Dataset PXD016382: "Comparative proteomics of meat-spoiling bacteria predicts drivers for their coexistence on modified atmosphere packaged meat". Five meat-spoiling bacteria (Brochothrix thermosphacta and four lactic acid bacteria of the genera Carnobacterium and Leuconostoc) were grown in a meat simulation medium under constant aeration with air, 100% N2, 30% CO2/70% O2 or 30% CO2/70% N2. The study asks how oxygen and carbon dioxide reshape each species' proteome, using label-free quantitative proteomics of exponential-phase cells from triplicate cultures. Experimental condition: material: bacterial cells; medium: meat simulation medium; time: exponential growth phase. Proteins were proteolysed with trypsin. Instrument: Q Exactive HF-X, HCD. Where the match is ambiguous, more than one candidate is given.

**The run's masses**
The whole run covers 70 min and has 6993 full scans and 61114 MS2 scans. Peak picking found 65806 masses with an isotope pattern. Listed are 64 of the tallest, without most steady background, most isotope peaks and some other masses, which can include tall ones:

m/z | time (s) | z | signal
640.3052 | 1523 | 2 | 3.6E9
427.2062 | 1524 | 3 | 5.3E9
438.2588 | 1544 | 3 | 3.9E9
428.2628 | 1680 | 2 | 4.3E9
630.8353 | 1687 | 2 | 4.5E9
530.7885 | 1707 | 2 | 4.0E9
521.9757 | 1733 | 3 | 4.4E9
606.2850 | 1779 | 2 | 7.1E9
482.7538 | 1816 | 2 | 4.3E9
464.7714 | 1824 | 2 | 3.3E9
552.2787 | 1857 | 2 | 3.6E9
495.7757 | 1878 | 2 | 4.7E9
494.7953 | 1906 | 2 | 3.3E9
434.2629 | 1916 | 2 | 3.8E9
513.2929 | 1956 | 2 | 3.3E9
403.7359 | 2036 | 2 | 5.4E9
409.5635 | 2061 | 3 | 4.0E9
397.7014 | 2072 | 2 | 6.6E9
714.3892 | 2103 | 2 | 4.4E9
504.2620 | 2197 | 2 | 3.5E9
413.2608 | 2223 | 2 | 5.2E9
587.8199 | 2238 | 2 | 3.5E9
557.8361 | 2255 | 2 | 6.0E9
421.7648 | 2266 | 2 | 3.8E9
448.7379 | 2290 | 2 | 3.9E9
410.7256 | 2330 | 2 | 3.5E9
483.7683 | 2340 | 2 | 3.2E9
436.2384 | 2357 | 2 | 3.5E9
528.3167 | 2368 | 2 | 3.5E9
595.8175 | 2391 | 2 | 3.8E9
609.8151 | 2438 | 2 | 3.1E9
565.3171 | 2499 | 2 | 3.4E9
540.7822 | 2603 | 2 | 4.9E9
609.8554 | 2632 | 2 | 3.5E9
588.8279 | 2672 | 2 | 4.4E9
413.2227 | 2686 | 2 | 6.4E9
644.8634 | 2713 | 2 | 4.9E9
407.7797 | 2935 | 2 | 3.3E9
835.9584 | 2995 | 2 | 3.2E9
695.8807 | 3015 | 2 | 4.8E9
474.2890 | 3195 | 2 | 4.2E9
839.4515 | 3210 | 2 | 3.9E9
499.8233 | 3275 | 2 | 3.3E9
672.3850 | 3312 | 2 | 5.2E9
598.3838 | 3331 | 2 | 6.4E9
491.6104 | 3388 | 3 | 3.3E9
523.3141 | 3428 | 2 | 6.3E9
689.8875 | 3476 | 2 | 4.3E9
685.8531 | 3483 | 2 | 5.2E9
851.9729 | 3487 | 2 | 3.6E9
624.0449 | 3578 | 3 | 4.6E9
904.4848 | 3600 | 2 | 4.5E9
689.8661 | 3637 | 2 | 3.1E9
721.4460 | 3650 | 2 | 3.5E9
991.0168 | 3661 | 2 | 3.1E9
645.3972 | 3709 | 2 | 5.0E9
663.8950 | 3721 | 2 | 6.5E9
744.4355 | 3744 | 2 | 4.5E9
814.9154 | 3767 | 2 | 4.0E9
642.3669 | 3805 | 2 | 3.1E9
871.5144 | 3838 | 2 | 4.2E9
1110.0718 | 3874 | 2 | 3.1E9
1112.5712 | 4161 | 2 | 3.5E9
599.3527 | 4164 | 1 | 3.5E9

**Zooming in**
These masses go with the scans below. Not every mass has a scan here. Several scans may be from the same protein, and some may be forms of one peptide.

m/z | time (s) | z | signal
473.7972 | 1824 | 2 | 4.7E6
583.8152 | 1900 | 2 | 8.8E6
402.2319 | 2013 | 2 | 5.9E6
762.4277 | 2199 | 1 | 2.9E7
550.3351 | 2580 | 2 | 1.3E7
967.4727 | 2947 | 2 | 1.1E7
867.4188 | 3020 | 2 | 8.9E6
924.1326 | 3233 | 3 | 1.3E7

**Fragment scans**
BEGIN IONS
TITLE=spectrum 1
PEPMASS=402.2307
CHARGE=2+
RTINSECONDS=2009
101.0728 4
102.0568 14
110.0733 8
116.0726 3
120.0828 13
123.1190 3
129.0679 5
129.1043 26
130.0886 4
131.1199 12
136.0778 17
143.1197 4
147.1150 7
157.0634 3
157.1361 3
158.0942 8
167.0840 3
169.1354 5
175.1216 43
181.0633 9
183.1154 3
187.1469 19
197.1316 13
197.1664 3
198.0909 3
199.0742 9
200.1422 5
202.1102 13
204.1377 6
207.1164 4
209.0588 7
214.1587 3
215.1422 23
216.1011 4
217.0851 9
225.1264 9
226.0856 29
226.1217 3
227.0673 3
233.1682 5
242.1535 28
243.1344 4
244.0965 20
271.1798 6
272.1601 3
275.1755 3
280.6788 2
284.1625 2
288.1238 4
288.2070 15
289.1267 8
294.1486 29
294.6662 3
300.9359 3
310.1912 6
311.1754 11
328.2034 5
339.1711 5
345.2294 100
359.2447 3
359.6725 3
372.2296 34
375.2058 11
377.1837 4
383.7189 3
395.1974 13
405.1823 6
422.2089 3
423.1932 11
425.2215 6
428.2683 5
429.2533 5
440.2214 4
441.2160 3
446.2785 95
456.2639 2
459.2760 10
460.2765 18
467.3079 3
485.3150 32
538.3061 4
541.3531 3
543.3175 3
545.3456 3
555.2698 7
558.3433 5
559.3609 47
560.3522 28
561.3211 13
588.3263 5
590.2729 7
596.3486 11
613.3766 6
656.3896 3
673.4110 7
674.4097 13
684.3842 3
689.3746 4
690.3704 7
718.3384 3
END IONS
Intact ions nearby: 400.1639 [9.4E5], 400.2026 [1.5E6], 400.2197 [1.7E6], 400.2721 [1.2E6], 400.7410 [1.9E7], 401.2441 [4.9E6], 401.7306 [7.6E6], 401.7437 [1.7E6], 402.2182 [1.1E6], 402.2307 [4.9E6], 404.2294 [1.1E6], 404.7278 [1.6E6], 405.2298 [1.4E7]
Putative IDs:
- ENLTGLR picked at isotope +1 | 0.99
From: ABC transporter ATP-binding protein (CKN69_11300, A0A2R8A107)
Ions assigned:
102.0568 → a(1)
158.0942 → y(1)-NH3
175.1216 → y(1)
216.1011 → a(2)
226.0856 → b(2)-H2O
227.0673 → b(2)-NH3
244.0965 → b(2)
271.1798 → y(2)-NH3
288.2070 → y(2)
328.2034 → y(3)-NH3
339.1711 → b(3)-H2O
345.2294 → y(3)
428.2683 → y(4)-H2O
429.2533 → y(4)-NH3
440.2214 → b(4)-H2O
446.2785 → y(4)
541.3531 → y(5)-H2O
559.3609 → y(5)
673.4110 → y(6)
674.4097 → y(6)+i

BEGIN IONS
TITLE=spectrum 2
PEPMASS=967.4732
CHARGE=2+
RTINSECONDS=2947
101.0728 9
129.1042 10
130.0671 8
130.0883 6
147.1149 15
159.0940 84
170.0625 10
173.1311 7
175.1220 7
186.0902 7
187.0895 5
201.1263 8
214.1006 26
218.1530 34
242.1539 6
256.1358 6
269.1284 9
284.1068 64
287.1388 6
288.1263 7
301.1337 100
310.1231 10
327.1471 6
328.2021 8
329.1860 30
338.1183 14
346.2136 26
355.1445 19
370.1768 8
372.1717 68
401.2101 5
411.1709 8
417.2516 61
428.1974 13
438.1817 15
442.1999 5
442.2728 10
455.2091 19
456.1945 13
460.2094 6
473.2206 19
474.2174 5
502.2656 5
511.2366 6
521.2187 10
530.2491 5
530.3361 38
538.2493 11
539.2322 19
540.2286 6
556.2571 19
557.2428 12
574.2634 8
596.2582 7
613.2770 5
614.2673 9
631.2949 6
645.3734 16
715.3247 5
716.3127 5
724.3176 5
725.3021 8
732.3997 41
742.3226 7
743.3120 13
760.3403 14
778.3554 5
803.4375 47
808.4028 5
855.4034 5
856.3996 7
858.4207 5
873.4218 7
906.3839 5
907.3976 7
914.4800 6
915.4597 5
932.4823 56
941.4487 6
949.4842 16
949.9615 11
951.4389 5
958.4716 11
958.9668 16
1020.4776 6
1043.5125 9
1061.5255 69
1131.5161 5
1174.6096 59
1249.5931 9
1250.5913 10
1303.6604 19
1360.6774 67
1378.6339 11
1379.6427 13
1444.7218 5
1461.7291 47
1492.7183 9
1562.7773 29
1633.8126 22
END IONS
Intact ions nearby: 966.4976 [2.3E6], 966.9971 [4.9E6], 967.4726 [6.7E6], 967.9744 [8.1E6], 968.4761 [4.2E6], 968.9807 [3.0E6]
Putative IDs:
- WNATTGELEEASDIAQAK | 0.99
From: ABC transporter ATP-binding protein (CKN69_11300, A0A2R8A107)
Ions assigned:
101.0728 → imm Q
129.1042 → y(1)-H2O
130.0883 → y(1)-NH3
147.1149 → y(1)
159.0940 → imm W
186.0902 → NA internal
201.1263 → y(2)-NH3
218.1530 → y(2)
269.1284 → NAT-H2O internal
284.1068 → b(2)-NH3
287.1388 → NAT internal
301.1337 → b(2)
328.2021 → y(3)-H2O
329.1860 → y(3)-NH3
346.2136 → y(3)
355.1445 → b(3)-NH3
372.1717 → b(3)
401.2101 → TGEL internal
417.2516 → y(4)
455.2091 → b(4)-H2O
456.1945 → b(4)-NH3
473.2206 → b(4)
530.3361 → y(5)
556.2571 → b(5)-H2O
557.2428 → b(5)-NH3
613.2770 → b(6)-H2O
614.2673 → b(6)-NH3
631.2949 → b(6)
732.3997 → y(7)
742.3226 → b(7)-H2O
743.3120 → b(7)-NH3
760.3403 → b(7)
803.4375 → y(8)
808.4028 → y(16)-H2O^2
856.3996 → b(8)-NH3
873.4218 → b(8)
915.4597 → y(9)-NH3
932.4823 → y(9)
958.4716 → p-H2O^2
958.9668 → p-NH3^2
1043.5125 → y(10)-H2O
1061.5255 → y(10)
1131.5161 → b(10)
1174.6096 → y(11)
1303.6604 → y(12)
1360.6774 → y(13)
1461.7291 → y(14)
1562.7773 → y(15)
1633.8126 → y(16)

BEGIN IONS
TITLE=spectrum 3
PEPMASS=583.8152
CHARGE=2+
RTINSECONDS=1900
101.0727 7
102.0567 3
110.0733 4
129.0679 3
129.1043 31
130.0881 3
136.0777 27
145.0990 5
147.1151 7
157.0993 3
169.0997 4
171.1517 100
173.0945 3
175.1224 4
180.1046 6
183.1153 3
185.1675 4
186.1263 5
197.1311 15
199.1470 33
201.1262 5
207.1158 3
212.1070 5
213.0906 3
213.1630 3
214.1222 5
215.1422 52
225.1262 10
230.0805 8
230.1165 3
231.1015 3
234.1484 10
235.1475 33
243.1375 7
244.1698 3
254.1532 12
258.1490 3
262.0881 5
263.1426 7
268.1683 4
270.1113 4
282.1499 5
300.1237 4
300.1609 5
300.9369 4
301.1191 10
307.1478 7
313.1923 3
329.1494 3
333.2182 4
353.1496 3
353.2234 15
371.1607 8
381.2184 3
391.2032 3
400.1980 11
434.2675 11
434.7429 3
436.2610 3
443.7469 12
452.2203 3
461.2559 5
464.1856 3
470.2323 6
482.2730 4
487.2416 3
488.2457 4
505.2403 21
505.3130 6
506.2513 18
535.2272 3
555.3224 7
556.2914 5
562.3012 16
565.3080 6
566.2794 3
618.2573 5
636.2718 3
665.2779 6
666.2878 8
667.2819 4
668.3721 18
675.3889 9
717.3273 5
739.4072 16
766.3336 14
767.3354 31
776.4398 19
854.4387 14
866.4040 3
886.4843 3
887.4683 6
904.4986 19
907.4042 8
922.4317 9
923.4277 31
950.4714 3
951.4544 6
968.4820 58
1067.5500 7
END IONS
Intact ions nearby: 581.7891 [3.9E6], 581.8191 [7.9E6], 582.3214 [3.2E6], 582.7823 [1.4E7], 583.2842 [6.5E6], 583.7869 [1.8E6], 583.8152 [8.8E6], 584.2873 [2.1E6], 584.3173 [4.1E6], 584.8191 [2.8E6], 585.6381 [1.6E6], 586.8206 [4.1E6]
Putative IDs:
- VVNDAYATVSK | 0.99
From: ABC transporter ATP-binding protein (CKN69_11300, A0A2R8A107)
Ions assigned:
129.1043 → y(1)-H2O
130.0881 → y(1)-NH3
136.0777 → imm Y
147.1151 → y(1)
171.1517 → a(2)
199.1470 → b(2)
234.1484 → y(2)
301.1191 → NDA internal
313.1923 → b(3)
329.1494 → VND internal
333.2182 → y(3)
434.2675 → y(4)
464.1856 → NDAY internal
668.3721 → y(6)
739.4072 → y(7)
854.4387 → y(8)
950.4714 → y(9)-H2O
951.4544 → y(9)-NH3
968.4820 → y(9)
1067.5500 → y(10)
Apparently also in the isolation window: YVQTLTQTGR/2 at m/z 583.82, with y(1) 175.1224, b(2) 263.1426, b(3) 391.2032, y(4) 461.2559, y(5) 562.3012, y(6) 675.3889, y(7) 776.4398, y(8) 904.4986

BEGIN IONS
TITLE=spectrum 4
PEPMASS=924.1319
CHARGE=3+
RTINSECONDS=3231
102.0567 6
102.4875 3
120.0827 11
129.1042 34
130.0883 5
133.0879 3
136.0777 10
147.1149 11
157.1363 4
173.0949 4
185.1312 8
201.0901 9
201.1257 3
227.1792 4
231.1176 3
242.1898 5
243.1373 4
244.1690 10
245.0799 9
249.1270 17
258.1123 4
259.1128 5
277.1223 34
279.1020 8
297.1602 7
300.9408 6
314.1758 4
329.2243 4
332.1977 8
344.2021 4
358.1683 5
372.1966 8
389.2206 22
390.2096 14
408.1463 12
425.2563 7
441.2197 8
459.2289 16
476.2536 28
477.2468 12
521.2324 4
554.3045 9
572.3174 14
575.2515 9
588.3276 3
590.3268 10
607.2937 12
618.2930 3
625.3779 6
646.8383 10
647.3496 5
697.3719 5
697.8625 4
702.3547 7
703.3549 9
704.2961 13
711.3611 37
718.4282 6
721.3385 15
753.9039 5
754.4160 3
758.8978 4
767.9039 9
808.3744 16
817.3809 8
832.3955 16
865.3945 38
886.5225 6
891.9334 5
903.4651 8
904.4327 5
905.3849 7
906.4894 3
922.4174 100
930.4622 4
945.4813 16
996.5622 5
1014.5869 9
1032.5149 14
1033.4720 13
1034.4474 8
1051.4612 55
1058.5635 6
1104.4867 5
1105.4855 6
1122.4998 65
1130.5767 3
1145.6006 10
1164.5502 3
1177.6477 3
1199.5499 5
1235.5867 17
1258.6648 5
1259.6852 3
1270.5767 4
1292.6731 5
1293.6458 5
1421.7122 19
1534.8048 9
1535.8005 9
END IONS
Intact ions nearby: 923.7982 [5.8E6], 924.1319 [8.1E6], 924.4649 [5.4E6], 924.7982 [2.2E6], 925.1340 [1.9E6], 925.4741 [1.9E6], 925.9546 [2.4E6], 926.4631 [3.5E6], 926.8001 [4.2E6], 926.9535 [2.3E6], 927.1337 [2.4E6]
Putative IDs:
- EFISLKPAQYDELLAEGGSNMSGGQK picked at isotope +1 | 0.99
From: ABC transporter ATP-binding protein (CKN69_11300, A0A2R8A107)
Ions assigned:
102.0567 → a(1)
120.0827 → imm F
129.1042 → y(1)-H2O
130.0883 → y(1)-NH3
136.0777 → imm Y
147.1149 → y(1)
157.1363 → LA-CO internal
173.0949 → AE-CO internal
185.1312 → LA internal
201.0901 → AE internal
201.1257 → IS internal
227.1792 → LL internal
242.1898 → LK internal
243.1373 → EL internal
245.0799 → DE internal
249.1270 → a(2)
258.1123 → AEG internal
259.1128 → b(2)-H2O
277.1223 → b(2)
279.1020 → YD internal
297.1602 → PAQ internal
314.1758 → LAE internal
329.2243 → SLK internal
332.1977 → y(3)
358.1683 → DEL internal
372.1966 → b(3)-H2O
389.2206 → y(4)
390.2096 → b(3)
408.1463 → YDE internal
425.2563 → KPAQ internal
459.2289 → b(4)-H2O
476.2536 → y(5)
521.2324 → YDEL internal
572.3174 → b(5)-H2O
575.2515 → PAQYD internal
590.3268 → b(5)
607.2937 → y(6)
618.2930 → y(13)^2
646.8383 → b(11)^2
702.3547 → b(12)-H2O^2
704.2961 → PAQYDE internal
711.3611 → b(12)^2
718.4282 → b(6)
721.3385 → y(7)
758.8978 → b(13)-H2O^2
767.9039 → b(13)^2
808.3744 → y(8)
865.3945 → y(9)
886.5225 → b(8)
905.3849 → y(10)-NH3
922.4174 → y(10)
996.5622 → b(9)-H2O
1051.4612 → y(11)
1104.4867 → y(12)-H2O
1105.4855 → y(12)-H2O+i
1122.4998 → y(12)
1177.6477 → b(10)
1235.5867 → y(13)
1292.6731 → b(11)
1421.7122 → b(12)
1534.8048 → b(13)
1535.8005 → b(13)+i

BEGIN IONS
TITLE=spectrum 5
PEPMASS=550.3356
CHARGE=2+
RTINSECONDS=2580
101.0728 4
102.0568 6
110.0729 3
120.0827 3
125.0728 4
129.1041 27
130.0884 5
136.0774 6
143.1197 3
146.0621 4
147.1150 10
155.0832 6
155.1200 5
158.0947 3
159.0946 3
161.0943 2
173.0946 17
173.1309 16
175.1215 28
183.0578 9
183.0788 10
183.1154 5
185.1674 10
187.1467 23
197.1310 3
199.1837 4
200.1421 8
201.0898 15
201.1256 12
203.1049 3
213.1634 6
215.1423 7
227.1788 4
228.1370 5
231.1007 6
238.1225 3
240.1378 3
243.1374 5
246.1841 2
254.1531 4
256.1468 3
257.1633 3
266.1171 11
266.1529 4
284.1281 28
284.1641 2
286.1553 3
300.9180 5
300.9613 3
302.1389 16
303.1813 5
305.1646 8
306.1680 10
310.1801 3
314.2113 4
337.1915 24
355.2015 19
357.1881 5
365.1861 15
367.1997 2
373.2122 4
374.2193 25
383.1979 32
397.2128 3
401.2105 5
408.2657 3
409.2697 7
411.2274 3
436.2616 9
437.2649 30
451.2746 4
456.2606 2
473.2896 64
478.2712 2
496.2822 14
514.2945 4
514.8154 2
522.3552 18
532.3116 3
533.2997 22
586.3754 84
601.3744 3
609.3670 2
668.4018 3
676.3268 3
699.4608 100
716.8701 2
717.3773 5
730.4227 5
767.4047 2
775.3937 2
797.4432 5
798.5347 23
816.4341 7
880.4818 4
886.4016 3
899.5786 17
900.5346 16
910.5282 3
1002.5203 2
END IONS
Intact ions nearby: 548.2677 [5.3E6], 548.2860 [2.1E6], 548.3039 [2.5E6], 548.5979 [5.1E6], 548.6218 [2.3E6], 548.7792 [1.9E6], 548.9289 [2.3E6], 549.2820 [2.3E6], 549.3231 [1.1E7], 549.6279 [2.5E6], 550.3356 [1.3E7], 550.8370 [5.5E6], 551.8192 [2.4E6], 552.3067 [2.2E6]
Putative IDs:
- EATVLIVAQR | 0.99
From: ABC transporter ATP-binding protein (CKN69_11300, A0A2R8A107)
Ions assigned:
101.0728 → imm Q
102.0568 → a(1)
158.0947 → y(1)-NH3
173.0946 → a(2)
173.1309 → TV-CO internal
175.1215 → y(1)
183.0788 → b(2)-H2O
183.1154 → TV-H2O internal
185.1674 → VL-CO internal
199.1837 → LI-CO internal
201.0898 → b(2)
201.1256 → TV internal
213.1634 → VL internal
227.1788 → LI internal
284.1281 → b(3)-H2O
286.1553 → y(2)-NH3
302.1389 → b(3)
303.1813 → y(2)
314.2113 → TVL internal
373.2122 → a(4)
374.2193 → y(3)
383.1979 → b(4)-H2O
401.2105 → b(4)
456.2606 → y(4)-NH3
473.2896 → y(4)
496.2822 → b(5)-H2O
514.2945 → b(5)
586.3754 → y(5)
609.3670 → b(6)-H2O
699.4608 → y(6)
798.5347 → y(7)
899.5786 → y(8)

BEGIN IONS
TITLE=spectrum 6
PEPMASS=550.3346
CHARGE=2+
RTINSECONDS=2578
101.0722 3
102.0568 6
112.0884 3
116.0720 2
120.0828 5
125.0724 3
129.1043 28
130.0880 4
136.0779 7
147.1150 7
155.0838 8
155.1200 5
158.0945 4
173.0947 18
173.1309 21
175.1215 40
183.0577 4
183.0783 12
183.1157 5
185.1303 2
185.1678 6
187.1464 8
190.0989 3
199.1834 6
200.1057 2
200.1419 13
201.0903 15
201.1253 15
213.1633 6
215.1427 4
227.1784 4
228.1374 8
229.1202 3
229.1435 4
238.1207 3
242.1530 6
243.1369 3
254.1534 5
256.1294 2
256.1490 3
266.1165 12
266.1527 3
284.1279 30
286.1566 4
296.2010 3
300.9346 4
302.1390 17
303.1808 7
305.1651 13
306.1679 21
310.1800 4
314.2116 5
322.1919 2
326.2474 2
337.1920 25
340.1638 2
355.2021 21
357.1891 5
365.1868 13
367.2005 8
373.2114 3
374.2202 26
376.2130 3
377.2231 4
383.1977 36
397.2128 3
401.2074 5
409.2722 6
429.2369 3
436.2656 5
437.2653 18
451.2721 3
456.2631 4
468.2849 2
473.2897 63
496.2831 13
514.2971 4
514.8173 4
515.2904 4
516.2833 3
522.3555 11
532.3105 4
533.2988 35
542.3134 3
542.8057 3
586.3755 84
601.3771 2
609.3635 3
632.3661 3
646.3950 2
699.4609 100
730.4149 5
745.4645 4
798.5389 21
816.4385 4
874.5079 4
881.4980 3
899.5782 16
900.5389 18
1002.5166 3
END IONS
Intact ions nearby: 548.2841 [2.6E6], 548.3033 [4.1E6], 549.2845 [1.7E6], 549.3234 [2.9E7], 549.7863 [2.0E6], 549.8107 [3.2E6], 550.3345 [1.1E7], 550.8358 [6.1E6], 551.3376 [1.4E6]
The same precursor as scan 5 and at about the same time. The peaks in common include scan 5's y(1), y(2), y(3), y(4), y(5), y(6), y(7) and y(8).
Putative IDs:
- EATVLIVAQR | 0.99
From: ABC transporter ATP-binding protein (CKN69_11300, A0A2R8A107)
Ions assigned:
101.0722 → imm Q
102.0568 → a(1)
112.0884 → imm R-NH3
158.0945 → y(1)-NH3
173.0947 → a(2)
173.1309 → TV-CO internal
175.1215 → y(1)
183.0783 → b(2)-H2O
183.1157 → TV-H2O internal
185.1678 → VL-CO internal
199.1834 → LI-CO internal
200.1057 → AQ internal
201.0903 → b(2)
201.1253 → TV internal
213.1633 → VL internal
227.1784 → LI internal
284.1279 → b(3)-H2O
286.1566 → y(2)-NH3
296.2010 → TVL-H2O internal
302.1390 → b(3)
303.1808 → y(2)
314.2116 → TVL internal
326.2474 → VLI internal
357.1891 → y(3)-NH3
373.2114 → a(4)
374.2202 → y(3)
383.1977 → b(4)-H2O
401.2074 → b(4)
456.2631 → y(4)-NH3
473.2897 → y(4)
496.2831 → b(5)-H2O
514.2971 → b(5)
586.3755 → y(5)
609.3635 → b(6)-H2O
699.4609 → y(6)
798.5389 → y(7)
899.5782 → y(8)

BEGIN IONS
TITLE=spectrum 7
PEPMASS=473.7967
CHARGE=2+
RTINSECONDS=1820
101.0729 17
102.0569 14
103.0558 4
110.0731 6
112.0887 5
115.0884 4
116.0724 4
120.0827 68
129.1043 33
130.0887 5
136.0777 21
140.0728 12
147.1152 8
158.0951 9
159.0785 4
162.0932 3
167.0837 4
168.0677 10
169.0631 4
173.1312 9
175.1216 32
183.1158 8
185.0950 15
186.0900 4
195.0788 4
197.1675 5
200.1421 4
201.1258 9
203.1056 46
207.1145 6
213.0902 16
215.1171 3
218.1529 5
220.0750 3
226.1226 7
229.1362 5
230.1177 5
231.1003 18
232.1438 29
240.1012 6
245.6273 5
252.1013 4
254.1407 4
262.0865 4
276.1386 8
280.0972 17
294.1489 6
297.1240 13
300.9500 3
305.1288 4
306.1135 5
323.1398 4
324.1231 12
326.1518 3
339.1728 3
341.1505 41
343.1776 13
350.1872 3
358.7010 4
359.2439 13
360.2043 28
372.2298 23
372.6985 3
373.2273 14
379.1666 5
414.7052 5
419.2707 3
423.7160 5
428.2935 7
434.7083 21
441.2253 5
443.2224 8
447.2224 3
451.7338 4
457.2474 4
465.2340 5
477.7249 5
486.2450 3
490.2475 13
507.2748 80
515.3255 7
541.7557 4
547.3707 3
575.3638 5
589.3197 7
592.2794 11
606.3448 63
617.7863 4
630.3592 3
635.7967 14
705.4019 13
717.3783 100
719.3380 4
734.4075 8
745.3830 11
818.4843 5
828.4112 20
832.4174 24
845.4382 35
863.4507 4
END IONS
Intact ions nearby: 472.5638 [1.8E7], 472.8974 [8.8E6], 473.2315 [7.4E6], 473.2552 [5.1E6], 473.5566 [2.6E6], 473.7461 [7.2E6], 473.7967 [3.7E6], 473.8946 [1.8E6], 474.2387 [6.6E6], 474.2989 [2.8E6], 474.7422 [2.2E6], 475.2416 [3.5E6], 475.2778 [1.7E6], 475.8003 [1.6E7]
Putative IDs:
- KIGYIPQK | 0.90
From: ABC transporter ATP-binding protein (CKN69_11300, A0A2R8A107)
Ions assigned:
101.0729 → imm Q
129.1043 → y(1)-H2O
130.0887 → y(1)-NH3
136.0777 → imm Y
147.1152 → y(1)
372.2298 → y(3)
547.3707 → a(5)
575.3638 → b(5)
705.4019 → y(6)
818.4843 → y(7)

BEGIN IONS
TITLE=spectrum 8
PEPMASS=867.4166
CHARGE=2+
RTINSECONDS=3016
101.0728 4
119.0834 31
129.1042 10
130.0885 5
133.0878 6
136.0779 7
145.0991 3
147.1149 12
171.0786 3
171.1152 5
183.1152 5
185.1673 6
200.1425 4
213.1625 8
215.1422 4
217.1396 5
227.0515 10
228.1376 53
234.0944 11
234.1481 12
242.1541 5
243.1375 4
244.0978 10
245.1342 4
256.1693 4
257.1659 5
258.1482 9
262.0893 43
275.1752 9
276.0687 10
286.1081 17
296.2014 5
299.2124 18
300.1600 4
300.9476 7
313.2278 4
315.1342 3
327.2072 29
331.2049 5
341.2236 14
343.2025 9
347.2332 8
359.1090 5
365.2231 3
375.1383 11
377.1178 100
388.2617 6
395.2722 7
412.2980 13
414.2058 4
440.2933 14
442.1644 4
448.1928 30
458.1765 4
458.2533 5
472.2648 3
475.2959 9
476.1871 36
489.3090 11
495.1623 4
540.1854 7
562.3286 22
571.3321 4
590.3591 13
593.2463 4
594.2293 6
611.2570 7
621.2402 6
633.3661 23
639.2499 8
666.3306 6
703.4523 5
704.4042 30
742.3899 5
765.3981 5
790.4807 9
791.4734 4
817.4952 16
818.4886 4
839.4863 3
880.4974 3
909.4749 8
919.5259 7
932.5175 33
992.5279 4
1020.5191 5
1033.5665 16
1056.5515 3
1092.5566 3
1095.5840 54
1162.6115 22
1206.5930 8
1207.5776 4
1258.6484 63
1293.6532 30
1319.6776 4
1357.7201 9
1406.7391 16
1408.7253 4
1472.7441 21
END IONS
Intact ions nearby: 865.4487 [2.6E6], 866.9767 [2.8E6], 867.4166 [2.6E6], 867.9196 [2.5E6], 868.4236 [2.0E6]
Putative IDs:
- TC[+57.0215]DVYYDIAASQLSK | 0.99
From: ABC transporter ATP-binding protein (CKN69_11300, A0A2R8A107)
Ions assigned:
101.0728 → imm Q
129.1042 → y(1)-H2O
130.0885 → y(1)-NH3
136.0779 → imm Y
147.1149 → y(1)
234.0944 → a(2)
234.1481 → y(2)
242.1541 → QL internal
256.1693 → IAA internal
262.0893 → b(2)
276.0687 → C[+57.0215]D internal
300.1600 → DIA internal
343.2025 → IAAS internal
347.2332 → y(3)
359.1090 → b(3)-H2O
375.1383 → C[+57.0215]DV internal
377.1178 → b(3)
442.1644 → YYD internal
448.1928 → a(4)
458.1765 → b(4)-H2O
458.2533 → y(9)-NH3^2
475.2959 → y(4)
476.1871 → b(4)
562.3286 → y(5)
611.2570 → a(5)
621.2402 → b(5)-H2O
633.3661 → y(6)
639.2499 → b(5)
704.4042 → y(7)
817.4952 → y(8)
932.5175 → y(9)
1095.5840 → y(10)
1258.6484 → y(11)
1357.7201 → y(12)
1472.7441 → y(13)
Apparently also in the isolation window: AGVVLMENESLTTIQK/2 at m/z 866.97, with b(3) 228.1376, y(2) 275.1752, b(4) 327.2072, y(3) 388.2617, b(5) 440.2933, y(4) 489.3090, b(6) 571.3321, y(5) 590.3591, y(7) 790.4807, y(8) 919.5259, y(9) 1033.5665, y(10) 1162.6115, y(11) 1293.6532, y(12) 1406.7391

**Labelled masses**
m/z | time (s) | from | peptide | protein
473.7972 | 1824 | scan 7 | KIGYIPQK | ABC transporter ATP-binding protein (A0A2R8A107)
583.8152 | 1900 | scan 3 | VVNDAYATVSK | ABC transporter ATP-binding protein (A0A2R8A107)
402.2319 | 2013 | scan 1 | ENLTGLR picked at isotope +1 | ABC transporter ATP-binding protein (A0A2R8A107)
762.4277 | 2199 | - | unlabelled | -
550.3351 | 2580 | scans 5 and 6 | EATVLIVAQR | ABC transporter ATP-binding protein (A0A2R8A107)
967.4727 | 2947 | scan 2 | WNATTGELEEASDIAQAK | ABC transporter ATP-binding protein (A0A2R8A107)
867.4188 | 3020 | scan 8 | TC[+57.0215]DVYYDIAASQLSK | ABC transporter ATP-binding protein (A0A2R8A107)
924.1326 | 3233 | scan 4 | EFISLKPAQYDELLAEGGSNMSGGQK picked at isotope +1 | ABC transporter ATP-binding protein (A0A2R8A107)

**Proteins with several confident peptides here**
- Scans 1, 2, 3, 4, 5, 6, 7 and 8: 7 peptides of ABC transporter ATP-binding protein (CKN69_11300, A0A2R8A107). These scans cover residues 197-203, 220-230, 409-416, 433-476, 519-528 and 558-572 of its 576 residues.